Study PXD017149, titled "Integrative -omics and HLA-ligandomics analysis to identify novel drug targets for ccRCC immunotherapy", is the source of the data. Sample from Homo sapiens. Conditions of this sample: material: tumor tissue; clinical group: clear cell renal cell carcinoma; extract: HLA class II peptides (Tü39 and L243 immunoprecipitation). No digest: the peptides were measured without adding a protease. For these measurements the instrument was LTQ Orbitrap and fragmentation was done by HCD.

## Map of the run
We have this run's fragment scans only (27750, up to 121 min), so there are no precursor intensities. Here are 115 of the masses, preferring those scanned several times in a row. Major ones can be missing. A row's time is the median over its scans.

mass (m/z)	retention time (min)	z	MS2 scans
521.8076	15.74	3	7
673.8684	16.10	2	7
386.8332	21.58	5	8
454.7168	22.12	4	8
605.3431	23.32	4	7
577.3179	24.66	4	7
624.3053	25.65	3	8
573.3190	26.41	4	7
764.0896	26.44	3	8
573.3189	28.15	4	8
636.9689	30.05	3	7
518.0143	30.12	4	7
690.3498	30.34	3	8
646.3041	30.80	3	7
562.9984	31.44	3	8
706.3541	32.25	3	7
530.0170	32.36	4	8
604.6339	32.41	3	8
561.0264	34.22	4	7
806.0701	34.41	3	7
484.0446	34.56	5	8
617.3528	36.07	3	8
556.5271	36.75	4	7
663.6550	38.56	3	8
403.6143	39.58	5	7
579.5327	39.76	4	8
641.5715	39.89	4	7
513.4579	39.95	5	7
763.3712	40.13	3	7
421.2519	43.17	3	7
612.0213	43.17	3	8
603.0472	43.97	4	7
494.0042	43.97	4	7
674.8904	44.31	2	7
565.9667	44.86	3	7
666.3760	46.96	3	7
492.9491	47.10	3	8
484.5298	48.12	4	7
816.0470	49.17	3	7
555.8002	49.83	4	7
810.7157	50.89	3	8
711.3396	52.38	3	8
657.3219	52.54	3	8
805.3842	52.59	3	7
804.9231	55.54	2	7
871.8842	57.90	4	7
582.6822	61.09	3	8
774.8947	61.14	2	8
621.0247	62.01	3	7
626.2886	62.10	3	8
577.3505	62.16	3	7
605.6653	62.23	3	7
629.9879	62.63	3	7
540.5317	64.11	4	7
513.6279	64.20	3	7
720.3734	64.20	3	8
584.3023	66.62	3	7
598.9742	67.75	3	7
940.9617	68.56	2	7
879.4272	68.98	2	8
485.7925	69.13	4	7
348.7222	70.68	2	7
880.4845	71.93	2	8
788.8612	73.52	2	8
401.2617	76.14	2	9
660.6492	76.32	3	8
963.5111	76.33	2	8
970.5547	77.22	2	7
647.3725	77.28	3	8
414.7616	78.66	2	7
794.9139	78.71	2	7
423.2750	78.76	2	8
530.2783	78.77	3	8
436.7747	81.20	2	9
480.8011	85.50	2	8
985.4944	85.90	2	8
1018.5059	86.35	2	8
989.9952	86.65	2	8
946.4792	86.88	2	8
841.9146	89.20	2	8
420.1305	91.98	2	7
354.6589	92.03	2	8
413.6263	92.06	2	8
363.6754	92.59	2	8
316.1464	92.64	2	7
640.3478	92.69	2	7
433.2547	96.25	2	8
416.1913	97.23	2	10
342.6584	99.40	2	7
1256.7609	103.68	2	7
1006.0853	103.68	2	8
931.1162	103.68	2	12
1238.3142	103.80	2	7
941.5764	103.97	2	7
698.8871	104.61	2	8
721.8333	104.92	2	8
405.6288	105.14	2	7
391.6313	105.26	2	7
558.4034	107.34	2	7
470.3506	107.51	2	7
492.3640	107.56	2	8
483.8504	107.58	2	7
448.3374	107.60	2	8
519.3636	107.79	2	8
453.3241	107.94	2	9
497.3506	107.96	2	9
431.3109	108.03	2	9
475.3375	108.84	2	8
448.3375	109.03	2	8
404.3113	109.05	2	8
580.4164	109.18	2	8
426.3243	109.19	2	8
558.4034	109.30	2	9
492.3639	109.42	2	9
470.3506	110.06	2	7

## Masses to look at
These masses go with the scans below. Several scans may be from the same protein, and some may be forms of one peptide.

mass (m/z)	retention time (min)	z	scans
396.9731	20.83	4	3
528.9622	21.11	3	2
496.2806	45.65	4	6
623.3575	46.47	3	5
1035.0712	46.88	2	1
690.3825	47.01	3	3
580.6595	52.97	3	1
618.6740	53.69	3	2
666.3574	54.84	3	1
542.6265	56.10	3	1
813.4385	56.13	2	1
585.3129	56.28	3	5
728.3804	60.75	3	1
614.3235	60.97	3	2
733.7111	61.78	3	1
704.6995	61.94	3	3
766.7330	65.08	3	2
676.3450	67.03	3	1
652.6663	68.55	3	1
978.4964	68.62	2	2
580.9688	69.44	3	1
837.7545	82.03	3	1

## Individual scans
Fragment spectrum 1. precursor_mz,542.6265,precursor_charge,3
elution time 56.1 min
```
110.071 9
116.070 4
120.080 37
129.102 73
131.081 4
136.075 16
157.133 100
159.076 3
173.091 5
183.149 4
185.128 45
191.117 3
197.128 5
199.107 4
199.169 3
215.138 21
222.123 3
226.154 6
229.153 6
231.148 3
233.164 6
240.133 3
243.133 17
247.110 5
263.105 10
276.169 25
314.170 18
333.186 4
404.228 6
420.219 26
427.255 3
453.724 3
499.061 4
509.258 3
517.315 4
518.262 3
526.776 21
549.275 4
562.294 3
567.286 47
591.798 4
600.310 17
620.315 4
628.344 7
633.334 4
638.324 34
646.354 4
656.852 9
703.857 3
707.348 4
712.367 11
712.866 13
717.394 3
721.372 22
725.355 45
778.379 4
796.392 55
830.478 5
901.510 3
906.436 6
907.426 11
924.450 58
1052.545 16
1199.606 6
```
Peak assignments:
* 333.186 = y3
* 420.219 = y4
* 567.286 = y5
* 638.324 = y6
* 725.355 = y7
* 796.392 = y8
* 924.450 = y9
* 1052.545 = y10
* 526.776 = y10(2+)
* 1199.606 = y11
* 600.310 = y11(2+)
* 656.852 = y12(2+)
* 721.372 = y13(2+)
* 185.128 = b2
* 314.170 = b3
* 427.255 = b4
* 830.478 = b7
* 901.510 = b8
* 159.076 = y2-H2O
* 549.275 = y5-H2O
* 620.315 = y6-H2O
* 707.348 = y7-H2O
* 778.379 = y8-H2O
* 906.436 = y9-H2O
* 907.426 = y9-NH3
* 453.724 = y9-H2O(2+)
* 518.262 = y10-NH3(2+)
* 591.798 = y11-NH3(2+)
* 712.367 = y13-H2O(2+)
* 712.866 = y13-NH3(2+)
* 157.133 = a2
* 215.138 = LE-CO internal
* 243.133 = LE internal
* 276.169 = FK internal
* 404.228 = FKQ internal
* 517.315 = IFKQ internal
* 120.080 = imm. F
Possible peptides: {"ALEIFKQASAFSRAS": "99%"}
Protein: Transforming growth factor-beta-induced protein ig-h3 (TGFBI, Q15582)

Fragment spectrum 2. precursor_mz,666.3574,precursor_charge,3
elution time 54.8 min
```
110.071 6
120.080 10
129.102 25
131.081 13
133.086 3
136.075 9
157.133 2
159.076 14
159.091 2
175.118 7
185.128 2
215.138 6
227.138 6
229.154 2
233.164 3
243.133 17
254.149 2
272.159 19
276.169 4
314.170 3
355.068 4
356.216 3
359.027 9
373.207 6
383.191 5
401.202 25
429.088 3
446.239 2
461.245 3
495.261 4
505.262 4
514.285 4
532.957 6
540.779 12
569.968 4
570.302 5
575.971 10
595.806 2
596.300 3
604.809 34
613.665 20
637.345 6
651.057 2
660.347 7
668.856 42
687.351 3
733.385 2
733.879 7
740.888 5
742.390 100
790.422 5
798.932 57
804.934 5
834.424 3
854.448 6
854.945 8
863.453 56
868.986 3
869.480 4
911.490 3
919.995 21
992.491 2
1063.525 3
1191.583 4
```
Peak assignments:
* 175.118 = y1
* 461.245 = y4
* 505.262 = y9(2+)
* 540.779 = y10(2+)
* 604.809 = y11(2+)
* 668.856 = y12(2+)
* 742.390 = y13(2+)
* 798.932 = y14(2+)
* 863.453 = y15(2+)
* 575.971 = y15(3+)
* 919.995 = y16(2+)
* 613.665 = y16(3+)
* 637.345 = y17(3+)
* 159.076 = b2
* 272.159 = b3
* 401.202 = b4
* 514.285 = b5
* 687.351 = y6-NH3
* 834.424 = y7-NH3
* 992.491 = y9-NH3
* 1063.525 = y10-NH3
* 1191.583 = y11-NH3
* 595.806 = y11-H2O(2+)
* 596.300 = y11-NH3(2+)
* 733.385 = y13-H2O(2+)
* 733.879 = y13-NH3(2+)
* 790.422 = y14-NH3(2+)
* 854.448 = y15-H2O(2+)
* 854.945 = y15-NH3(2+)
* 911.490 = y16-NH3(2+)
* 254.149 = b3-H2O
* 383.191 = b4-H2O
* 131.081 = a2
* 373.207 = a4
* 660.347 = p-H2O(3+)
* 157.133 = AL-CO internal
* 185.128 = AL internal
* 215.138 = LE-CO internal
* 243.133 = LE internal
* 276.169 = FK internal
* 314.170 = ALE internal
* 356.216 = LEI internal
* 120.080 = imm. F
Possible peptides: {"SALEIFKQASAFSRASQR": "99%"}
Protein: Transforming growth factor-beta-induced protein ig-h3 (TGFBI, Q15582)

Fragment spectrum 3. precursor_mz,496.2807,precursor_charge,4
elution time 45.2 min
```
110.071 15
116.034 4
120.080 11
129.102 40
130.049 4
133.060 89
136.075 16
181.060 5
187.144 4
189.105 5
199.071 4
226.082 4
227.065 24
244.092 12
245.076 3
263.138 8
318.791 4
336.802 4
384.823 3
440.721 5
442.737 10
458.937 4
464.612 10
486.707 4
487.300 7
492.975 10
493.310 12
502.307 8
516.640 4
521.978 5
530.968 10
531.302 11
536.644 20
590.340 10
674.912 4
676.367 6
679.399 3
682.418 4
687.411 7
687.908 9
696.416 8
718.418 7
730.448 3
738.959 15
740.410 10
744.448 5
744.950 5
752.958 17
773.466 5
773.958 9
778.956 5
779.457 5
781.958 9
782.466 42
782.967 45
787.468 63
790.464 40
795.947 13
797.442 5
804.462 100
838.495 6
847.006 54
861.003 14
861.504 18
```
Peak assignments:
* 133.060 = y1
* 129.102 = b2(2+)
* 696.416 = b11(2+)
* 464.612 = b11(3+)
* 752.958 = b12(2+)
* 502.307 = b12(3+)
* 804.462 = b13(2+)
* 536.644 = b13(3+)
* 861.003 = b14(2+)
* 116.034 = y1-NH3
* 244.092 = y2-H2O
* 245.076 = y2-NH3
* 687.411 = b11-H2O(2+)
* 687.908 = b11-NH3(2+)
* 744.448 = b12-NH3(2+)
* 795.947 = b13-NH3(2+)
* 263.138 = VY internal
* 120.080 = imm. F
* 136.075 = imm. Y
* 744.950 = b12-NH3(2+) 13C
* 861.504 = b14(2+) 13C
Possible peptides: {"KKLRVFVYRNSLCIEN": "90%"}
Protein: Transforming growth factor-beta-induced protein ig-h3 (TGFBI, Q15582)

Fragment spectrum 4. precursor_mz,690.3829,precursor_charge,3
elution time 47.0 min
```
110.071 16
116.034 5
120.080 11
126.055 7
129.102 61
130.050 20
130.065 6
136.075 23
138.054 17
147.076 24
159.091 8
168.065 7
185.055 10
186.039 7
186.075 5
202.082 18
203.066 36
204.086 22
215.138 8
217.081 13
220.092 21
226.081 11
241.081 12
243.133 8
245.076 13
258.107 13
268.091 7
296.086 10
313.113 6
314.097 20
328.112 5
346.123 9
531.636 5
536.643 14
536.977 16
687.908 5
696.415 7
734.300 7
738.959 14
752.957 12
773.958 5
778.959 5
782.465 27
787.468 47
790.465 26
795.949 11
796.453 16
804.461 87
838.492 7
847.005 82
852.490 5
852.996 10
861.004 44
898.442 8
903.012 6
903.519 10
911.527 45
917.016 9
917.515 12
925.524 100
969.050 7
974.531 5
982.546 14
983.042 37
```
Compared with scan 3, this peptide measures about 87.03 Da heavier. The peaks in common include scan 3's b2(2+), b11(2+), b12(2+), b13(2+) and b14(2+). Moved by the same mass: scan 3's y1 to 220.092 (y2 here).
Peak assignments:
* 220.092 = y2
* 129.102 = b2(2+)
* 696.415 = b11(2+)
* 752.957 = b12(2+)
* 804.461 = b13(2+)
* 861.004 = b14(2+)
* 925.524 = b15(2+)
* 982.546 = b16(2+)
* 202.082 = y2-H2O
* 203.066 = y2-NH3
* 687.908 = b11-NH3(2+)
* 795.949 = b13-NH3(2+)
* 852.490 = b14-NH3(2+)
* 917.016 = b15-NH3(2+)
* 120.080 = imm. F
* 136.075 = imm. Y
* 796.453 = b13-NH3(2+) 13C
* 852.996 = b14-NH3(2+) 13C
* 917.515 = b15-NH3(2+) 13C
Possible peptides: {"KKLRVFVYRNSLCIENS": "90%"}
Protein: Transforming growth factor-beta-induced protein ig-h3 (TGFBI, Q15582)

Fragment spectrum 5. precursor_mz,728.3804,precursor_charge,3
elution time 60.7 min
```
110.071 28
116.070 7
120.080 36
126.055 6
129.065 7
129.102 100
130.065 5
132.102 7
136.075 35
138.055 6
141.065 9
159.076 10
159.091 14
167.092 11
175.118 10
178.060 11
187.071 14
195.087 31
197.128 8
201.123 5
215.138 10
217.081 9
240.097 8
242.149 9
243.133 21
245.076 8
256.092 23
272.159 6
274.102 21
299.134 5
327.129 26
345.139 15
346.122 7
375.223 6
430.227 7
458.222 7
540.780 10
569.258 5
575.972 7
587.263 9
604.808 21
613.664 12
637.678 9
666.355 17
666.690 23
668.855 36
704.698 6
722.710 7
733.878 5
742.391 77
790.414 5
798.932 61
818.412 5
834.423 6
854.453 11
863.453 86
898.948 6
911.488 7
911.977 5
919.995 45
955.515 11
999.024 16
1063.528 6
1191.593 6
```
Relative to scan 2, the neutral mass is about 186.07 Da heavier. Recurring here: scan 2's y1, y10(2+), y11(2+), y12(2+), y13(2+), y14(2+), y15(2+) and y16(2+). Moved by the same mass: scan 2's b2 to 345.139 (b4 here), b3 to 458.222 (b5 here), b4 to 587.263 (b6 here).
Peak assignments:
* 175.118 = y1
* 540.780 = y10(2+)
* 604.808 = y11(2+)
* 668.855 = y12(2+)
* 742.391 = y13(2+)
* 798.932 = y14(2+)
* 863.453 = y15(2+)
* 919.995 = y16(2+)
* 955.515 = y17(2+)
* 999.024 = y18(2+)
* 666.355 = y18(3+)
* 704.698 = y19(3+)
* 187.071 = b2
* 274.102 = b3
* 345.139 = b4
* 458.222 = b5
* 587.263 = b6
* 834.423 = y7-NH3
* 1063.528 = y10-NH3
* 1191.593 = y11-NH3
* 733.878 = y13-NH3(2+)
* 790.414 = y14-NH3(2+)
* 854.453 = y15-H2O(2+)
* 911.488 = y16-NH3(2+)
* 256.092 = b3-H2O
* 327.129 = b4-H2O
* 569.258 = b6-H2O
* 159.076 = a2
* 430.227 = a5
* 215.138 = LE-CO internal
* 243.133 = LE internal
* 272.159 = SAL internal
* 120.080 = imm. F
* 666.690 = y18(3+) 13C
Possible peptides: {"ADSALEIFKQASAFSRASQR": "99%"}
Protein: Transforming growth factor-beta-induced protein ig-h3 (TGFBI, Q15582)

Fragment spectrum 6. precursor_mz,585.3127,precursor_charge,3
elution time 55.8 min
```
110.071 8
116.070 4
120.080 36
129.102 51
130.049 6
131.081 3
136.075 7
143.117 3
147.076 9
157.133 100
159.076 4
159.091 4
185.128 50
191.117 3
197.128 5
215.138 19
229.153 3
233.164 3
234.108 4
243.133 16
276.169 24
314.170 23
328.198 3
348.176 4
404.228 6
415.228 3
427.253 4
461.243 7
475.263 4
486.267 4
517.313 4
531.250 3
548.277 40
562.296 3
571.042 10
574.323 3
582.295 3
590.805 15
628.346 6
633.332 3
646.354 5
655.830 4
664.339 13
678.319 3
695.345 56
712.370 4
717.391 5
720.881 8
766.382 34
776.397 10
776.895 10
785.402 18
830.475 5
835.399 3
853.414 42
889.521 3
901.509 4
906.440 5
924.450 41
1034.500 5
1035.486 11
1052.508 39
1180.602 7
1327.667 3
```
Relative to scan 1, the neutral mass is about 128.06 Da heavier. Recurring here: that scan's b2, b3, b4, b7 and b8. Moved by the same mass: that scan's y3 to 461.243 (y4 here), y4 to 548.277 (y5 here), y5 to 695.345 (y6 here), y6 to 766.382 (y7 here), y7 to 853.414 (y8 here).
Peak assignments:
* 147.076 = y1
* 234.108 = y2
* 461.243 = y4
* 548.277 = y5
* 695.345 = y6
* 348.176 = y6(2+)
* 766.382 = y7
* 853.414 = y8
* 924.450 = y9
* 1052.508 = y10
* 1180.602 = y11
* 590.805 = y11(2+)
* 1327.667 = y12
* 664.339 = y12(2+)
* 720.881 = y13(2+)
* 785.402 = y14(2+)
* 185.128 = b2
* 314.170 = b3
* 427.253 = b4
* 574.323 = b5
* 830.475 = b7
* 901.509 = b8
* 130.049 = y1-NH3
* 531.250 = y5-NH3
* 678.319 = y6-NH3
* 835.399 = y8-H2O
* 906.440 = y9-H2O
* 1034.500 = y10-H2O
* 1035.486 = y10-NH3
* 582.295 = y11-NH3(2+)
* 655.830 = y12-NH3(2+)
* 712.370 = y13-NH3(2+)
* 776.397 = y14-H2O(2+)
* 776.895 = y14-NH3(2+)
* 486.267 = b9-NH3(2+)
* 157.133 = a2
* 131.081 = AS-CO internal
* 159.076 = AS internal
* 215.138 = LE-CO internal
* 243.133 = LE internal
* 276.169 = FK internal
* 328.198 = KQA internal
* 404.228 = FKQ internal
* 415.228 = KQAS internal
* 475.263 = FKQA internal
* 517.313 = IFKQ internal
* 120.080 = imm. F
Possible peptides: {"ALEIFKQASAFSRASQ": "99%"}
Protein: Transforming growth factor-beta-induced protein ig-h3 (TGFBI, Q15582)

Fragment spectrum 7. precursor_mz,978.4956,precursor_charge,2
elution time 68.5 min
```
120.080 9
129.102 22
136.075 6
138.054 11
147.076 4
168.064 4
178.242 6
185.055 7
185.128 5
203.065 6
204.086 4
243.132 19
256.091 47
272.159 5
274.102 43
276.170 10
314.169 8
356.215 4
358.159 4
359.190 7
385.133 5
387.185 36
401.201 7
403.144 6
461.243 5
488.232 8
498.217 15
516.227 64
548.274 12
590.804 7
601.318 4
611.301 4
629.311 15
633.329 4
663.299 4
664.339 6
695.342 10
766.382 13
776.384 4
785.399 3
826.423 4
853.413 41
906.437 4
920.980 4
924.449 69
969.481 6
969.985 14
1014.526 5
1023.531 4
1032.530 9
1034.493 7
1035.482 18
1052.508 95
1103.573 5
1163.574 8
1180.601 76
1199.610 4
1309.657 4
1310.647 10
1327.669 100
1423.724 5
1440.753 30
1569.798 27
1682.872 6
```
Relative to scan 6, this peptide measures about 202.06 Da heavier. The peaks in common include that scan's y8, y9, y10, y11, y11(2+), y12, y12(2+) and y14(2+). Moved by the same mass: that scan's b2 to 387.185 (b4 here), b3 to 516.227 (b5 here), b4 to 629.311 (b6 here), b5 to 776.384 (b7 here), b7 to 1032.530 (b9 here).
Peak assignments:
* 147.076 = y1
* 461.243 = y4
* 548.274 = y5
* 695.342 = y6
* 766.382 = y7
* 853.413 = y8
* 924.449 = y9
* 1052.508 = y10
* 1180.601 = y11
* 590.804 = y11(2+)
* 1327.669 = y12
* 664.339 = y12(2+)
* 1440.753 = y13
* 1569.798 = y14
* 785.399 = y14(2+)
* 1682.872 = y15
* 920.980 = y17(2+)
* 203.065 = b2
* 274.102 = b3
* 387.185 = b4
* 516.227 = b5
* 629.311 = b6
* 776.384 = b7
* 1032.530 = b9
* 1103.573 = b10
* 826.423 = b15(2+)
* 906.437 = y9-H2O
* 1034.493 = y10-H2O
* 1035.482 = y10-NH3
* 1163.574 = y11-NH3
* 1309.657 = y12-H2O
* 1310.647 = y12-NH3
* 1423.724 = y13-NH3
* 185.055 = b2-H2O
* 256.091 = b3-H2O
* 498.217 = b5-H2O
* 611.301 = b6-H2O
* 1014.526 = b9-H2O
* 359.190 = a4
* 488.232 = a5
* 601.318 = a6
* 969.481 = p-H2O(2+)
* 969.985 = p-NH3(2+)
* 185.128 = AL internal
* 243.132 = LE internal
* 272.159 = SAL internal
* 276.170 = FK internal
* 314.169 = ALE internal
* 356.215 = LEI internal
* 401.201 = SALE internal
* 120.080 = imm. F
Possible peptides: {"DSALEIFKQASAFSRASQ": "99%"}
Protein: Transforming growth factor-beta-induced protein ig-h3 (TGFBI, Q15582)

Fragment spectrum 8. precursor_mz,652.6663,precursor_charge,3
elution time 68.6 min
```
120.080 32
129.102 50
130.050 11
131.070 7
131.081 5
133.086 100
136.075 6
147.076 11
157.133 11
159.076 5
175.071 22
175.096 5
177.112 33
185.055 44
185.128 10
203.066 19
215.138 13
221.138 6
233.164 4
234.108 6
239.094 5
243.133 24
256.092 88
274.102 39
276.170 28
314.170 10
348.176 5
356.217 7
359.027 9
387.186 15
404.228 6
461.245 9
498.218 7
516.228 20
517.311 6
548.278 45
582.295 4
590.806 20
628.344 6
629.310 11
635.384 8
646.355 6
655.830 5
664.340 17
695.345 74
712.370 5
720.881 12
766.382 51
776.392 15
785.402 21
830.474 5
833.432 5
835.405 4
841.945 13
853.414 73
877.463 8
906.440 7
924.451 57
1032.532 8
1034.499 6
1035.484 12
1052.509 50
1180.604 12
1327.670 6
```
The same neutral mass as scan 7, in a different charge state and at about the same time. Shared peaks include that scan's y8, y9, y10, y11, y11(2+), y12, y12(2+) and y14(2+).
Peak assignments:
* 147.076 = y1
* 234.108 = y2
* 461.245 = y4
* 548.278 = y5
* 695.345 = y6
* 348.176 = y6(2+)
* 766.382 = y7
* 853.414 = y8
* 924.451 = y9
* 1052.509 = y10
* 1180.604 = y11
* 590.806 = y11(2+)
* 1327.670 = y12
* 664.340 = y12(2+)
* 720.881 = y13(2+)
* 785.402 = y14(2+)
* 841.945 = y15(2+)
* 877.463 = y16(2+)
* 203.066 = b2
* 274.102 = b3
* 387.186 = b4
* 516.228 = b5
* 629.310 = b6
* 1032.532 = b9
* 130.050 = y1-NH3
* 835.405 = y8-H2O
* 906.440 = y9-H2O
* 1034.499 = y10-H2O
* 1035.484 = y10-NH3
* 582.295 = y11-NH3(2+)
* 655.830 = y12-NH3(2+)
* 712.370 = y13-NH3(2+)
* 833.432 = y15-NH3(2+)
* 185.055 = b2-H2O
* 256.092 = b3-H2O
* 498.218 = b5-H2O
* 175.071 = a2
* 131.081 = SA-CO internal
* 157.133 = AL-CO internal
* 159.076 = SA internal
* 185.128 = AL internal
* 215.138 = LE-CO internal
* 243.133 = LE internal
* 276.170 = FK internal
* 314.170 = ALE internal
* 356.217 = LEI internal
* 404.228 = FKQ internal
* 517.311 = IFKQ internal
* 120.080 = imm. F
Possible peptides: {"DSALEIFKQASAFSRASQ": "99%"}
Protein: Transforming growth factor-beta-induced protein ig-h3 (TGFBI, Q15582)

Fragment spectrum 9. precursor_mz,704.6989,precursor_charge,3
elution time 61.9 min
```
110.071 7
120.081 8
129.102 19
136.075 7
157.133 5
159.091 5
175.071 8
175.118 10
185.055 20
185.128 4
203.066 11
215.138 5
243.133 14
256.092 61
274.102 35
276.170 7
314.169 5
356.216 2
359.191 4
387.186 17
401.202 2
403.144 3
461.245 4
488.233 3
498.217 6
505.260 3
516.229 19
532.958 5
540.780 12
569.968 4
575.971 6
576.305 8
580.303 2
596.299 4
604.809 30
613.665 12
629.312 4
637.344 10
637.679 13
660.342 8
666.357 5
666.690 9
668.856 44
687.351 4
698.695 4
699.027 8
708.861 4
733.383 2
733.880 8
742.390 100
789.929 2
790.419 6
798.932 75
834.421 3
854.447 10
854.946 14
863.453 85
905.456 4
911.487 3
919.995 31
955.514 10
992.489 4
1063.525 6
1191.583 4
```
Compared with scan 5, this peptide measures about 71.04 Da lighter. The peaks in common include scan 5's y11(2+), y12(2+), y13(2+), y14(2+), y15(2+), y16(2+), y17(2+) and y18(3+). Shifted by that mass: scan 5's b4 to 274.102 (b3 here), b5 to 387.186 (b4 here), b6 to 516.229 (b5 here).
Peak assignments:
* 175.118 = y1
* 461.245 = y4
* 505.260 = y9(2+)
* 540.780 = y10(2+)
* 604.809 = y11(2+)
* 668.856 = y12(2+)
* 742.390 = y13(2+)
* 798.932 = y14(2+)
* 863.453 = y15(2+)
* 919.995 = y16(2+)
* 613.665 = y16(3+)
* 955.514 = y17(2+)
* 637.344 = y17(3+)
* 666.357 = y18(3+)
* 203.066 = b2
* 274.102 = b3
* 387.186 = b4
* 516.229 = b5
* 629.312 = b6
* 905.456 = b17(2+)
* 687.351 = y6-NH3
* 834.421 = y7-NH3
* 992.489 = y9-NH3
* 1063.525 = y10-NH3
* 1191.583 = y11-NH3
* 596.299 = y11-NH3(2+)
* 660.342 = y12-NH3(2+)
* 733.383 = y13-H2O(2+)
* 733.880 = y13-NH3(2+)
* 789.929 = y14-H2O(2+)
* 790.419 = y14-NH3(2+)
* 854.447 = y15-H2O(2+)
* 854.946 = y15-NH3(2+)
* 911.487 = y16-NH3(2+)
* 185.055 = b2-H2O
* 256.092 = b3-H2O
* 498.217 = b5-H2O
* 175.071 = a2
* 359.191 = a4
* 488.233 = a5
* 698.695 = p-H2O(3+)
* 699.027 = p-NH3(3+)
* 157.133 = AL-CO internal
* 185.128 = AL internal
* 215.138 = LE-CO internal
* 243.133 = LE internal
* 276.170 = FK internal
* 314.169 = ALE internal
* 356.216 = LEI internal
* 401.202 = SALE internal
* 120.081 = imm. F
* 637.679 = y17(3+) 13C
* 666.690 = y18(3+) 13C
Possible peptides: {"DSALEIFKQASAFSRASQR": "99%"}
Protein: Transforming growth factor-beta-induced protein ig-h3 (TGFBI, Q15582)

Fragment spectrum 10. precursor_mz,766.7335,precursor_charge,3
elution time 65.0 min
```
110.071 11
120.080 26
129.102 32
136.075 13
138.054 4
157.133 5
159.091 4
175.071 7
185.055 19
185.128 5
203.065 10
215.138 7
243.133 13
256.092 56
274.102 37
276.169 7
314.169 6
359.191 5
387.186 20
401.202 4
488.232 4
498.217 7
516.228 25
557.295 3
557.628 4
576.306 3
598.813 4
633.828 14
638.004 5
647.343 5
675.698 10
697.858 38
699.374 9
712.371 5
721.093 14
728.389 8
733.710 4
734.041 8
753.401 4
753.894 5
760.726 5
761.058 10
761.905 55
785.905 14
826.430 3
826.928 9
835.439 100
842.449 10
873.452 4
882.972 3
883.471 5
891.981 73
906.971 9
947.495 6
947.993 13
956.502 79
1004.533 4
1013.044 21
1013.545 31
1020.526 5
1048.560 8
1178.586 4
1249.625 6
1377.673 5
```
Compared with scan 9, this peptide measures about 186.10 Da heavier. The peaks in common include scan 9's b2, b3, b4 and b5. Shifted by that mass, divided by the ion's charge: that scan's y4 to 647.343 (y6 here), y10(2+) to 633.828 (y12(2+) here), y11(2+) to 697.858 (y13(2+) here), y12(2+) to 761.905 (y14(2+) here), y13(2+) to 835.439 (y15(2+) here).
Peak assignments:
* 576.306 = y5
* 647.343 = y6
* 633.828 = y12(2+)
* 697.858 = y13(2+)
* 761.905 = y14(2+)
* 835.439 = y15(2+)
* 891.981 = y16(2+)
* 956.502 = y17(2+)
* 1013.044 = y18(2+)
* 675.698 = y18(3+)
* 1048.560 = y19(2+)
* 699.374 = y19(3+)
* 728.389 = y20(3+)
* 203.065 = b2
* 274.102 = b3
* 387.186 = b4
* 516.228 = b5
* 826.430 = b15(2+)
* 873.452 = y8-NH3
* 1020.526 = y9-NH3
* 1178.586 = y11-NH3
* 1249.625 = y12-NH3
* 1377.673 = y13-NH3
* 826.928 = y15-NH3(2+)
* 882.972 = y16-H2O(2+)
* 883.471 = y16-NH3(2+)
* 947.495 = y17-H2O(2+)
* 947.993 = y17-NH3(2+)
* 1004.533 = y18-NH3(2+)
* 185.055 = b2-H2O
* 256.092 = b3-H2O
* 498.217 = b5-H2O
* 175.071 = a2
* 359.191 = a4
* 488.232 = a5
* 760.726 = p-H2O(3+)
* 761.058 = p-NH3(3+)
* 157.133 = AL-CO internal
* 185.128 = AL internal
* 215.138 = LE-CO internal
* 243.133 = LE internal
* 276.169 = FK internal
* 314.169 = ALE internal
* 401.202 = SALE internal
* 120.080 = imm. F
* 1013.545 = y18(2+) 13C
Possible peptides: {"DSALEIFKQASAFSRASQRSV": "99%"}
Protein: Transforming growth factor-beta-induced protein ig-h3 (TGFBI, Q15582)

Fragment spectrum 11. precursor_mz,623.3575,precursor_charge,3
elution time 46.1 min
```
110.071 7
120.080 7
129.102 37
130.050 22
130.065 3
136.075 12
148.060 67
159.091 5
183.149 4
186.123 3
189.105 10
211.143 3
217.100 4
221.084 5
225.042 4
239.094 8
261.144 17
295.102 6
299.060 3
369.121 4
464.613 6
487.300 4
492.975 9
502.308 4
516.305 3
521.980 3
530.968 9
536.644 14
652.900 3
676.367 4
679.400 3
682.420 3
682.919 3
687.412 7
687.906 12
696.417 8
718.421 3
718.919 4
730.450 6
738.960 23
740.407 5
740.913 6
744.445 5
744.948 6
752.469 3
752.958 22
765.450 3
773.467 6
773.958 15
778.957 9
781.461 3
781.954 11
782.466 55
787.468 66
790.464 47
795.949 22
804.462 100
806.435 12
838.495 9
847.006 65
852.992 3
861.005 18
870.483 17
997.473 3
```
Compared with scan 3, the neutral mass is about 114.04 Da lighter. Recurring here: scan 3's b2(2+), b11(2+), b12(2+), b13(2+) and b14(2+).
Peak assignments:
* 148.060 = y1
* 261.144 = y2
* 997.473 = y8
* 806.435 = y13(2+)
* 870.483 = y14(2+)
* 129.102 = b2(2+)
* 652.900 = b10(2+)
* 696.417 = b11(2+)
* 752.958 = b12(2+)
* 804.462 = b13(2+)
* 861.005 = b14(2+)
* 130.050 = y1-H2O
* 687.412 = b11-H2O(2+)
* 687.906 = b11-NH3(2+)
* 744.445 = b12-NH3(2+)
* 795.949 = b13-NH3(2+)
* 189.105 = LC-CO internal
* 217.100 = LC internal
* 120.080 = imm. F
* 136.075 = imm. Y
* 744.948 = b12-NH3(2+) 13C
Possible peptides: {"KKLRVFVYRNSLCIE": "99%"}
Protein: Transforming growth factor-beta-induced protein ig-h3 (TGFBI, Q15582)

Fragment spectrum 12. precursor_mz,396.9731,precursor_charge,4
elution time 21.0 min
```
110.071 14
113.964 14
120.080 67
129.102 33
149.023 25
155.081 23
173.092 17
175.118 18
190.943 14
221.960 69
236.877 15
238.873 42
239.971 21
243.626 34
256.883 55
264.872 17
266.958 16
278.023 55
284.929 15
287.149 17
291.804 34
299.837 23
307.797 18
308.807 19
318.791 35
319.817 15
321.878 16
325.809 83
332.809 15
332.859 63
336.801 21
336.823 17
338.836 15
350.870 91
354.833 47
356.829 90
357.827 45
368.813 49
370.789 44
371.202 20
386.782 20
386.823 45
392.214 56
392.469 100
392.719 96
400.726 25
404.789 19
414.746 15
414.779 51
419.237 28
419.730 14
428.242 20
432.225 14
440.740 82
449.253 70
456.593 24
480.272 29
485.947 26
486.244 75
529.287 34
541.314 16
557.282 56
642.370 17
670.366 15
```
Peak assignments:
* 175.118 = y1
* 400.726 = y6(2+)
* 449.253 = y7(2+)
* 299.837 = y7(3+)
* 541.314 = y9(2+)
* 485.947 = y12(3+)
* 529.287 = y4-H2O
* 392.214 = y6-NH3(2+)
* 440.740 = y7-NH3(2+)
* 486.244 = b4-H2O
* 243.626 = b4-H2O(2+)
* 557.282 = b5-H2O
* 670.366 = b6-H2O
* 173.092 = a2
* 392.469 = p-H2O(4+)
* 392.719 = p-NH3(4+)
* 120.080 = imm. F
Possible peptides: {"EAFRALPPRERSR": "90%"}
Protein: Transforming growth factor-beta-induced protein ig-h3 (TGFBI, Q15582)

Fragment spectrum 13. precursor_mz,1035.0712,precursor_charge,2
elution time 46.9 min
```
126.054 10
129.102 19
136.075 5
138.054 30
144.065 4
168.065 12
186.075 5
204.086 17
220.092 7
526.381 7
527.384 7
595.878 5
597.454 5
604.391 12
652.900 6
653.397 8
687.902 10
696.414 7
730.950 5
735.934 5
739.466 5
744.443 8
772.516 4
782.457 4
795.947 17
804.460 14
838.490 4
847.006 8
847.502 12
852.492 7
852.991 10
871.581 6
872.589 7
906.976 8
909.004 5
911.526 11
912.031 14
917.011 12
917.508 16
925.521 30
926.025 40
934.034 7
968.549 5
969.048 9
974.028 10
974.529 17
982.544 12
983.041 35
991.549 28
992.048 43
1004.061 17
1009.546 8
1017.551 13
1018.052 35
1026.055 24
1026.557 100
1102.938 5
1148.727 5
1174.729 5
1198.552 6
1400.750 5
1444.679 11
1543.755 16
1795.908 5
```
The same neutral mass as scan 4, at another charge and at about the same time. Recurring here: scan 4's b11(2+), b13(2+), b15(2+), b16(2+) and y2.
Peak assignments:
* 220.092 = y2
* 1198.552 = y10
* 1444.679 = y12
* 1543.755 = y13
* 906.976 = y15(2+)
* 526.381 = b4
* 772.516 = b6
* 871.581 = b7
* 595.878 = b9(2+)
* 652.900 = b10(2+)
* 696.414 = b11(2+)
* 804.460 = b13(2+)
* 925.521 = b15(2+)
* 982.544 = b16(2+)
* 1795.908 = y15-NH3
* 687.902 = b11-NH3(2+)
* 744.443 = b12-NH3(2+)
* 795.947 = b13-NH3(2+)
* 852.492 = b14-NH3(2+)
* 917.011 = b15-NH3(2+)
* 974.028 = b16-NH3(2+)
* 1026.055 = p-H2O(2+)
* 1026.557 = p-NH3(2+)
* 136.075 = imm. Y
* 653.397 = b10(2+) 13C
* 852.991 = b14-NH3(2+) 13C
* 917.508 = b15-NH3(2+) 13C
* 926.025 = b15(2+) 13C
* 974.529 = b16-NH3(2+) 13C
Possible peptides: {"KKLRVFVYRNSLCIENS": "99%"}
Protein: Transforming growth factor-beta-induced protein ig-h3 (TGFBI, Q15582)

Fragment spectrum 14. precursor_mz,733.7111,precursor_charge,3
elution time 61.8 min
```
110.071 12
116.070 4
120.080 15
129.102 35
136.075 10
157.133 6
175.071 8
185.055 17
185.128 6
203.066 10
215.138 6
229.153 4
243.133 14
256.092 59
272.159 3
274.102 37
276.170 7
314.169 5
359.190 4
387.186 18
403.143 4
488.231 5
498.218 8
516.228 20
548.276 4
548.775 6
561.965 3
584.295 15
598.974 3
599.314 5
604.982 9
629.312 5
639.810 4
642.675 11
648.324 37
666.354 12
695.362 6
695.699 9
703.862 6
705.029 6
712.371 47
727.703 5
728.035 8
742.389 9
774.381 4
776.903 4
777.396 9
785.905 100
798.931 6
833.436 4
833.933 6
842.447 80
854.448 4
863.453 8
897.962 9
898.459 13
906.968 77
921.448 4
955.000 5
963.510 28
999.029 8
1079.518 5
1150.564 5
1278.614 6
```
Against scan 9, this peptide measures about 87.04 Da heavier. The peaks in common include that scan's b2, b3, b4, b5 and b6. Shifted by that mass, divided by the ion's charge: that scan's y4 to 548.276 (y5 here), y9(2+) to 548.775 (y10(2+) here), y10(2+) to 584.295 (y11(2+) here), y11(2+) to 648.324 (y12(2+) here), y12(2+) to 712.371 (y13(2+) here).
Peak assignments:
* 548.276 = y5
* 548.775 = y10(2+)
* 584.295 = y11(2+)
* 648.324 = y12(2+)
* 712.371 = y13(2+)
* 785.905 = y14(2+)
* 842.447 = y15(2+)
* 906.968 = y16(2+)
* 963.510 = y17(2+)
* 642.675 = y17(3+)
* 999.029 = y18(2+)
* 666.354 = y18(3+)
* 695.362 = y19(3+)
* 203.066 = b2
* 274.102 = b3
* 387.186 = b4
* 516.228 = b5
* 629.312 = b6
* 774.381 = y7-NH3
* 921.448 = y8-NH3
* 1079.518 = y10-NH3
* 1150.564 = y11-NH3
* 1278.614 = y12-NH3
* 639.810 = y12-NH3(2+)
* 703.862 = y13-NH3(2+)
* 776.903 = y14-H2O(2+)
* 777.396 = y14-NH3(2+)
* 833.436 = y15-H2O(2+)
* 833.933 = y15-NH3(2+)
* 897.962 = y16-H2O(2+)
* 898.459 = y16-NH3(2+)
* 955.000 = y17-NH3(2+)
* 185.055 = b2-H2O
* 256.092 = b3-H2O
* 498.218 = b5-H2O
* 175.071 = a2
* 359.190 = a4
* 488.231 = a5
* 727.703 = p-H2O(3+)
* 728.035 = p-NH3(3+)
* 157.133 = AL-CO internal
* 185.128 = AL internal
* 215.138 = LE-CO internal
* 243.133 = LE internal
* 272.159 = SAL internal
* 276.170 = FK internal
* 314.169 = ALE internal
* 120.080 = imm. F
* 695.699 = y19(3+) 13C
Possible peptides: {"DSALEIFKQASAFSRASQRS": "99%"}
Protein: Transforming growth factor-beta-induced protein ig-h3 (TGFBI, Q15582)

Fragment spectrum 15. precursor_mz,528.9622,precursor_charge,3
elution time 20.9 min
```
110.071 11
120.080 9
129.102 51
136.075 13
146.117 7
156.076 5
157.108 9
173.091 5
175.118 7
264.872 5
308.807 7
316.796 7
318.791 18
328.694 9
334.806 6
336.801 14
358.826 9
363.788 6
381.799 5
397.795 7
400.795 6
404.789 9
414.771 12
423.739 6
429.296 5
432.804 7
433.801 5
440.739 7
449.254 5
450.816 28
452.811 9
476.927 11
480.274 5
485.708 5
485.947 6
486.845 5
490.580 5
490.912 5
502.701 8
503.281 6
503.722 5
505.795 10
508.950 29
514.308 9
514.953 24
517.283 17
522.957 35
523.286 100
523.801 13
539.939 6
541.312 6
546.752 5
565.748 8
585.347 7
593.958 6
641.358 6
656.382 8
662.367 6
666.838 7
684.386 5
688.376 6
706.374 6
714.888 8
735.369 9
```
Same neutral mass as scan 12, at another charge and at about the same time. Shared peaks include scan 12's y1, y7(2+), y9(2+) and y12(3+).
Peak assignments:
* 175.118 = y1
* 449.254 = y7(2+)
* 505.795 = y8(2+)
* 541.312 = y9(2+)
* 485.947 = y12(3+)
* 688.376 = b6
* 662.367 = b11(2+)
* 157.108 = y1-H2O
* 440.739 = y7-NH3(2+)
* 684.386 = y11-NH3(2+)
* 173.091 = a2
* 522.957 = p-H2O(3+)
* 523.286 = p-NH3(3+)
* 120.080 = imm. F
Possible peptides: {"EAFRALPPRERSR": "90%"}
Protein: Transforming growth factor-beta-induced protein ig-h3 (TGFBI, Q15582)

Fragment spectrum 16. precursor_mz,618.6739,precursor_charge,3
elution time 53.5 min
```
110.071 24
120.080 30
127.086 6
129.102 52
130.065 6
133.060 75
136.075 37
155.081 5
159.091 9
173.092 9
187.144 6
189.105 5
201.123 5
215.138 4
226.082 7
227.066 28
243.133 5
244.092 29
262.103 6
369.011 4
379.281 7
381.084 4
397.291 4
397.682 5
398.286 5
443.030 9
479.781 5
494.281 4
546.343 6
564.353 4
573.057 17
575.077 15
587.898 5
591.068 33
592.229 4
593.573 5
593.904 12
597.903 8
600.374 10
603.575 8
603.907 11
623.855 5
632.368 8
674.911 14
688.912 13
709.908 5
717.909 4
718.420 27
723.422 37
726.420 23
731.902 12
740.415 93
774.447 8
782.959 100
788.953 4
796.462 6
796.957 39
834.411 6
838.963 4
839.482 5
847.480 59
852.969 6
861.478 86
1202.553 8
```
Compared with scan 3, the neutral mass is about 128.09 Da lighter. Shared peaks include scan 3's y1. Moved by the same mass, divided by the ion's charge: scan 3's b11(2+) to 632.368 (b10(2+) here), b12(2+) to 688.912 (b11(2+) here), b13(2+) to 740.415 (b12(2+) here), b14(2+) to 796.957 (b13(2+) here).
Peak assignments:
* 133.060 = y1
* 262.103 = y2
* 398.286 = b3
* 632.368 = b10(2+)
* 688.912 = b11(2+)
* 740.415 = b12(2+)
* 796.957 = b13(2+)
* 861.478 = b14(2+)
* 244.092 = y2-H2O
* 623.855 = b10-NH3(2+)
* 731.902 = b12-NH3(2+)
* 852.969 = b14-NH3(2+)
* 201.123 = SL internal
* 215.138 = IE-CO internal
* 243.133 = IE internal
* 120.080 = imm. F
* 136.075 = imm. Y
Possible peptides: {"KLRVFVYRNSLCIEN": "90%"}
Protein: Transforming growth factor-beta-induced protein ig-h3 (TGFBI, Q15582)

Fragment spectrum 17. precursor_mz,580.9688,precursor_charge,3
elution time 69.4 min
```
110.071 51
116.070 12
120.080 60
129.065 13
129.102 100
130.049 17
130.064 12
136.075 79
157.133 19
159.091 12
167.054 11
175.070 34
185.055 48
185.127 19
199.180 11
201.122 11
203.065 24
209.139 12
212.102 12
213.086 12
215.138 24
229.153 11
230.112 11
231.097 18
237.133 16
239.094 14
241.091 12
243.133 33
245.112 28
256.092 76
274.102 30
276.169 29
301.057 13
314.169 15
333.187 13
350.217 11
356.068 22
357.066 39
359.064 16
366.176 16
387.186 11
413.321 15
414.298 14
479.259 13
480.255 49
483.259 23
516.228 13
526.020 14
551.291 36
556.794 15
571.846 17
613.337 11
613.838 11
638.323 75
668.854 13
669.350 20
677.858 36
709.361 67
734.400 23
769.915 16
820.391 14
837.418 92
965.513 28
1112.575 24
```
Compared with scan 7, the neutral mass is about 215.09 Da lighter. Recurring here: scan 7's b2, b3, b4 and b5. Shifted by that mass: that scan's y5 to 333.187 (y3 here), y6 to 480.255 (y4 here), y7 to 551.291 (y5 here), y8 to 638.323 (y6 here), y9 to 709.361 (y7 here).
Peak assignments:
* 333.187 = y3
* 480.255 = y4
* 551.291 = y5
* 638.323 = y6
* 709.361 = y7
* 837.418 = y8
* 965.513 = y9
* 483.259 = y9(2+)
* 1112.575 = y10
* 556.794 = y10(2+)
* 613.337 = y11(2+)
* 677.858 = y12(2+)
* 734.400 = y13(2+)
* 769.915 = y14(2+)
* 203.065 = b2
* 274.102 = b3
* 387.186 = b4
* 516.228 = b5
* 820.391 = y8-NH3
* 668.854 = y12-H2O(2+)
* 669.350 = y12-NH3(2+)
* 185.055 = b2-H2O
* 256.092 = b3-H2O
* 175.070 = a2
* 157.133 = AL-CO internal
* 185.127 = AL internal
* 212.102 = ASA-H2O internal
* 215.138 = LE-CO internal
* 230.112 = ASA internal
* 243.133 = LE internal
* 276.169 = FK internal
* 314.169 = ALE internal
* 120.080 = imm. F
* 613.838 = y11(2+) 13C
Possible peptides: {"DSALEIFKQASAFSRA": "99%"}
Protein: Transforming growth factor-beta-induced protein ig-h3 (TGFBI, Q15582)

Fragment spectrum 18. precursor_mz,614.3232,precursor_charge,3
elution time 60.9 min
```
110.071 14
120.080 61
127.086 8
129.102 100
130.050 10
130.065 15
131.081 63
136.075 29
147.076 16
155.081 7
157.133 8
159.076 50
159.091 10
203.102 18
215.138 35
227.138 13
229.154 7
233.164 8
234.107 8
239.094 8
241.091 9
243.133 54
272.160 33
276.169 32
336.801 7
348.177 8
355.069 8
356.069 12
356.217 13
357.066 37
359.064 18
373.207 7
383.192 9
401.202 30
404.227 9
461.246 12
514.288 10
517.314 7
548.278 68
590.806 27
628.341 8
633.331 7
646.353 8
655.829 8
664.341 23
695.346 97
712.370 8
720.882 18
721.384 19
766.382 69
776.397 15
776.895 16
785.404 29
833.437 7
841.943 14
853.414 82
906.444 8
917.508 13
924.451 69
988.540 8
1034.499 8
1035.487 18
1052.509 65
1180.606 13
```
Against scan 6, the neutral mass is about 87.03 Da heavier. The peaks in common include that scan's y8, y9, y10, y11, y11(2+), y12(2+), y13(2+) and y14(2+). Shifted by that mass: that scan's b2 to 272.160 (b3 here), b3 to 401.202 (b4 here), b4 to 514.288 (b5 here), b7 to 917.508 (b8 here), b8 to 988.540 (b9 here).
Peak assignments:
* 147.076 = y1
* 234.107 = y2
* 461.246 = y4
* 548.278 = y5
* 695.346 = y6
* 348.177 = y6(2+)
* 766.382 = y7
* 853.414 = y8
* 924.451 = y9
* 1052.509 = y10
* 1180.606 = y11
* 590.806 = y11(2+)
* 664.341 = y12(2+)
* 720.882 = y13(2+)
* 785.404 = y14(2+)
* 841.943 = y15(2+)
* 159.076 = b2
* 272.160 = b3
* 401.202 = b4
* 514.288 = b5
* 917.508 = b8
* 988.540 = b9
* 130.050 = y1-NH3
* 906.444 = y9-H2O
* 1034.499 = y10-H2O
* 1035.487 = y10-NH3
* 655.829 = y12-NH3(2+)
* 712.370 = y13-NH3(2+)
* 776.397 = y14-H2O(2+)
* 776.895 = y14-NH3(2+)
* 833.437 = y15-NH3(2+)
* 383.192 = b4-H2O
* 131.081 = a2
* 373.207 = a4
* 215.138 = LE-CO internal
* 243.133 = LE internal
* 276.169 = FK internal
* 356.217 = LEI internal
* 404.227 = FKQ internal
* 517.314 = IFKQ internal
* 120.080 = imm. F
* 721.384 = y13(2+) 13C
Possible peptides: {"SALEIFKQASAFSRASQ": "99%"}
Protein: Transforming growth factor-beta-induced protein ig-h3 (TGFBI, Q15582)

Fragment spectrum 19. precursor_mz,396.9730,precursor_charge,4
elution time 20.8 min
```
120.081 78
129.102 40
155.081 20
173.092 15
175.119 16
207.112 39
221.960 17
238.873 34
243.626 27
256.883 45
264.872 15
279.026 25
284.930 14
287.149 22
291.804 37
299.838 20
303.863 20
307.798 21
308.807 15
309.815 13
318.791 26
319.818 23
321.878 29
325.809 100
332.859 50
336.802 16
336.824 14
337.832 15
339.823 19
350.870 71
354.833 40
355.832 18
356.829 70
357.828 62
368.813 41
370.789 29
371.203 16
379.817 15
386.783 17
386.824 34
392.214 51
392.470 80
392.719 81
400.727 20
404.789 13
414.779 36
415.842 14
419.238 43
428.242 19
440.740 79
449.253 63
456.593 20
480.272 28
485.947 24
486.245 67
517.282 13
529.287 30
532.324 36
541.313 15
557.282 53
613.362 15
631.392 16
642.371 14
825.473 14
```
Same precursor as scan 12 and at about the same time. Shared peaks include that scan's y1, y6(2+), y7(2+), y7(3+), y9(2+) and y12(3+).
Peak assignments:
* 175.119 = y1
* 400.727 = y6(2+)
* 449.253 = y7(2+)
* 299.838 = y7(3+)
* 541.313 = y9(2+)
* 485.947 = y12(3+)
* 529.287 = y4-H2O
* 392.214 = y6-NH3(2+)
* 440.740 = y7-NH3(2+)
* 486.245 = b4-H2O
* 243.626 = b4-H2O(2+)
* 557.282 = b5-H2O
* 173.092 = a2
* 392.470 = p-H2O(4+)
* 392.719 = p-NH3(4+)
* 120.081 = imm. F
Possible peptides: {"EAFRALPPRERSR": "90%"}
Protein: Transforming growth factor-beta-induced protein ig-h3 (TGFBI, Q15582)
Probably co-isolated: KSFSGKKGHVLFRP (4+), giving y3 419.238, y4 532.324, y5 631.392, y7 825.473

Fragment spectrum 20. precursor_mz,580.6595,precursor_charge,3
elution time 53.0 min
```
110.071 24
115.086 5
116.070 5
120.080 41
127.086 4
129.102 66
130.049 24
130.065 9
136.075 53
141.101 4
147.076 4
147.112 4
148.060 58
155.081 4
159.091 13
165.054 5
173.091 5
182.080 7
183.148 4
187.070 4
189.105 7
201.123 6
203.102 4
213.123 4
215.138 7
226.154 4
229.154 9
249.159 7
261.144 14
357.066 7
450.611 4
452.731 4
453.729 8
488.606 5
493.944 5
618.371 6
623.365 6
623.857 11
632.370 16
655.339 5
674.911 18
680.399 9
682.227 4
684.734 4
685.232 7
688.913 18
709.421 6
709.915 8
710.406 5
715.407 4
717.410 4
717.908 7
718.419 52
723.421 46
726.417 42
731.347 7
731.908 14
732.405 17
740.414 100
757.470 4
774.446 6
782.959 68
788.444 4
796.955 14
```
Relative to scan 16, the neutral mass is about 114.04 Da lighter. Recurring here: scan 16's b10(2+), b11(2+), b12(2+) and b13(2+). Shifted by that mass: that scan's y2 to 148.060 (y1 here).
Peak assignments:
* 148.060 = y1
* 261.144 = y2
* 632.370 = b10(2+)
* 688.913 = b11(2+)
* 740.414 = b12(2+)
* 796.955 = b13(2+)
* 130.049 = y1-H2O
* 623.365 = b10-H2O(2+)
* 623.857 = b10-NH3(2+)
* 680.399 = b11-NH3(2+)
* 731.908 = b12-NH3(2+)
* 788.444 = b13-NH3(2+)
* 201.123 = SL internal
* 120.080 = imm. F
* 136.075 = imm. Y
* 732.405 = b12-NH3(2+) 13C
Possible peptides: {"KLRVFVYRNSLCIE": "90%"}
Protein: Transforming growth factor-beta-induced protein ig-h3 (TGFBI, Q15582)

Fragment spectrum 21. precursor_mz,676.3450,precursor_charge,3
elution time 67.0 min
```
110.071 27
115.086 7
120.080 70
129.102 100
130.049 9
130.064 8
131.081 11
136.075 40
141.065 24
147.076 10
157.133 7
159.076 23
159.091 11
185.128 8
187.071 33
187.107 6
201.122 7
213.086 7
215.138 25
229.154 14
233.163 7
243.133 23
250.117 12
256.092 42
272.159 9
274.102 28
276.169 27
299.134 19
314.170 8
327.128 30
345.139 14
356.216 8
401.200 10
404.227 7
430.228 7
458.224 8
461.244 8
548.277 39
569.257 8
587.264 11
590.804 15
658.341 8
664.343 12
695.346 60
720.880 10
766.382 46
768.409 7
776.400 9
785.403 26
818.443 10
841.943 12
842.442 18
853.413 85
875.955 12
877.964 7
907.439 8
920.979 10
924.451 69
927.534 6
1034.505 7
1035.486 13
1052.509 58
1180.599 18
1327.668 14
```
Compared with scan 8, the neutral mass is about 71.04 Da heavier. Recurring here: scan 8's y10, y11, y11(2+), y12, y12(2+), y13(2+), y14(2+) and y15(2+). Shifted by that mass: scan 8's b2 to 274.102 (b3 here), b3 to 345.139 (b4 here), b4 to 458.224 (b5 here), b5 to 587.264 (b6 here).
Peak assignments:
* 147.076 = y1
* 461.244 = y4
* 548.277 = y5
* 695.346 = y6
* 766.382 = y7
* 853.413 = y8
* 924.451 = y9
* 1052.509 = y10
* 1180.599 = y11
* 590.804 = y11(2+)
* 1327.668 = y12
* 664.343 = y12(2+)
* 720.880 = y13(2+)
* 785.403 = y14(2+)
* 841.943 = y15(2+)
* 920.979 = y17(2+)
* 187.071 = b2
* 274.102 = b3
* 345.139 = b4
* 458.224 = b5
* 587.264 = b6
* 130.049 = y1-NH3
* 1034.505 = y10-H2O
* 1035.486 = y10-NH3
* 776.400 = y14-H2O(2+)
* 256.092 = b3-H2O
* 327.128 = b4-H2O
* 569.257 = b6-H2O
* 159.076 = a2
* 430.228 = a5
* 157.133 = AL-CO internal
* 185.128 = AL internal
* 215.138 = LE-CO internal
* 243.133 = LE internal
* 272.159 = SAL internal
* 276.169 = FK internal
* 314.170 = ALE internal
* 356.216 = LEI internal
* 401.200 = SALE internal
* 404.227 = FKQ internal
* 120.080 = imm. F
* 842.442 = y15(2+) 13C
Possible peptides: {"ADSALEIFKQASAFSRASQ": "99%"}
Protein: Transforming growth factor-beta-induced protein ig-h3 (TGFBI, Q15582)

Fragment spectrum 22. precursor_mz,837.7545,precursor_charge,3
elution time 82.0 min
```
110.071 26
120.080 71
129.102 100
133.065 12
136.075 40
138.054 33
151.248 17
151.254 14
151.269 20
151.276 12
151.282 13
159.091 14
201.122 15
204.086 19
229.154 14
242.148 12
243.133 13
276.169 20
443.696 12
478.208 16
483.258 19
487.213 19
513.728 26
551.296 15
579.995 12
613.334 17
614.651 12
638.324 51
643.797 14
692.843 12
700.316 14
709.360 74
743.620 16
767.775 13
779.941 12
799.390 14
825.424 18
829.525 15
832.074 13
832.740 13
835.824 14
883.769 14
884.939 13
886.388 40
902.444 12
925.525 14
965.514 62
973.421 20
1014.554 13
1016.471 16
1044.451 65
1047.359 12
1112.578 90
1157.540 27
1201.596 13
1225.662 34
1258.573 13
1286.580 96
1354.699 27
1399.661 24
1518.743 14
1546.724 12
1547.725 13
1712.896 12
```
Relative to scan 17, the neutral mass is about 770.36 Da heavier. Recurring here: scan 17's y5, y6, y7, y9, y9(2+), y10 and y11(2+). Shifted by that mass: that scan's b2 to 973.421 (b9 here), b3 to 1044.451 (b10 here), b4 to 1157.540 (b11 here), b5 to 1286.580 (b12 here).
Peak assignments:
* 551.296 = y5
* 638.324 = y6
* 709.360 = y7
* 965.514 = y9
* 483.258 = y9(2+)
* 1112.578 = y10
* 1225.662 = y11
* 613.334 = y11(2+)
* 1354.699 = y12
* 700.316 = b6
* 886.388 = b8
* 443.696 = b8(2+)
* 973.421 = b9
* 487.213 = b9(2+)
* 1044.451 = b10
* 1157.540 = b11
* 1286.580 = b12
* 643.797 = b12(2+)
* 1399.661 = b13
* 1546.724 = b14
* 478.208 = b9-H2O(2+)
* 513.728 = b10-H2O(2+)
* 1518.743 = a14
* 832.074 = p-NH3(3+)
* 243.133 = EL internal
* 276.169 = FK internal
* 120.080 = imm. F
* 1547.725 = b14 13C
Possible peptides: {"ERGDELADSALEIFKQASAFSRA": "98%"}
Protein: Transforming growth factor-beta-induced protein ig-h3 (TGFBI, Q15582)

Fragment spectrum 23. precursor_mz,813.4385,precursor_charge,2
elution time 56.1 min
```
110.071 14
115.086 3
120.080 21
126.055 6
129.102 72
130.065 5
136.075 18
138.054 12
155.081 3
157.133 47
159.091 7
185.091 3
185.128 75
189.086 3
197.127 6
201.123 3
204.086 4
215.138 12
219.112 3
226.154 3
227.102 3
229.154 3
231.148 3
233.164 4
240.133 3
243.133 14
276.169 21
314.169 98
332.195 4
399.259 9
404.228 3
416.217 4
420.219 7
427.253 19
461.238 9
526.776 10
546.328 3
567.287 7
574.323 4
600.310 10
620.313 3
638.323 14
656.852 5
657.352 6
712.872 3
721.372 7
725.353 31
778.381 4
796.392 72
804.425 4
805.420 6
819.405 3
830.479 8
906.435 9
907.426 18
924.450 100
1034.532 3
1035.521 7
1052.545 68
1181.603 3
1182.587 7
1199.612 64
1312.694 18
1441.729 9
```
The same neutral mass as scan 1, in a different charge state and at about the same time. Shared peaks include scan 1's y8, y9, y10, y10(2+), y11, y11(2+), y12(2+) and y13(2+).
Peak assignments:
* 420.219 = y4
* 567.287 = y5
* 638.323 = y6
* 725.353 = y7
* 796.392 = y8
* 924.450 = y9
* 1052.545 = y10
* 526.776 = y10(2+)
* 1199.612 = y11
* 600.310 = y11(2+)
* 1312.694 = y12
* 656.852 = y12(2+)
* 1441.729 = y13
* 721.372 = y13(2+)
* 185.128 = b2
* 314.169 = b3
* 427.253 = b4
* 574.323 = b5
* 830.479 = b7
* 620.313 = y6-H2O
* 778.381 = y8-H2O
* 906.435 = y9-H2O
* 907.426 = y9-NH3
* 1034.532 = y10-H2O
* 1035.521 = y10-NH3
* 1181.603 = y11-H2O
* 1182.587 = y11-NH3
* 157.133 = a2
* 399.259 = a4
* 546.328 = a5
* 804.425 = p-H2O(2+)
* 215.138 = LE-CO internal
* 219.112 = AF internal
* 243.133 = LE internal
* 276.169 = FK internal
* 404.228 = FKQ internal
* 120.080 = imm. F
* 657.352 = y12(2+) 13C
Possible peptides: {"ALEIFKQASAFSRAS": "99%"}
Protein: Transforming growth factor-beta-induced protein ig-h3 (TGFBI, Q15582)

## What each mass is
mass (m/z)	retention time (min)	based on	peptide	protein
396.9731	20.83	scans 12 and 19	EAFRALPPRERSR	TGFBI
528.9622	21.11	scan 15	EAFRALPPRERSR	TGFBI
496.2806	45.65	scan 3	KKLRVFVYRNSLCIEN	TGFBI
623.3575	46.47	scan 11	KKLRVFVYRNSLCIE	TGFBI
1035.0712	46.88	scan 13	KKLRVFVYRNSLCIENS	TGFBI
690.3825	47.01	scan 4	KKLRVFVYRNSLCIENS	TGFBI
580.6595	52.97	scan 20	KLRVFVYRNSLCIE	TGFBI
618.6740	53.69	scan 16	KLRVFVYRNSLCIEN	TGFBI
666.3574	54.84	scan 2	SALEIFKQASAFSRASQR	TGFBI
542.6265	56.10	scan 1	ALEIFKQASAFSRAS	TGFBI
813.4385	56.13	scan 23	ALEIFKQASAFSRAS	TGFBI
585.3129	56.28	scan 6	ALEIFKQASAFSRASQ	TGFBI
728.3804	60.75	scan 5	ADSALEIFKQASAFSRASQR	TGFBI
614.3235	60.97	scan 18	SALEIFKQASAFSRASQ	TGFBI
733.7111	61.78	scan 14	DSALEIFKQASAFSRASQRS	TGFBI
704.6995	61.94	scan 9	DSALEIFKQASAFSRASQR	TGFBI
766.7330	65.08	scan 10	DSALEIFKQASAFSRASQRSV	TGFBI
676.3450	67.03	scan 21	ADSALEIFKQASAFSRASQ	TGFBI
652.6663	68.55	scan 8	DSALEIFKQASAFSRASQ	TGFBI
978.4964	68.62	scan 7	DSALEIFKQASAFSRASQ	TGFBI
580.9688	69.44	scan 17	DSALEIFKQASAFSRA	TGFBI
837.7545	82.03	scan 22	ERGDELADSALEIFKQASAFSRA	TGFBI

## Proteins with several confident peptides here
- Scans 1, 2, 3, 4, 5, 6, 7, 8, 9, 10, 11, 12, 13, 14, 15, 16, 17, 18, 19, 20, 21, 22 and 23: 18 peptides of Transforming growth factor-beta-induced protein ig-h3 (TGFBI, Q15582). These scans cover residues 461-477, 545-557 and 641-668 of its 683 residues.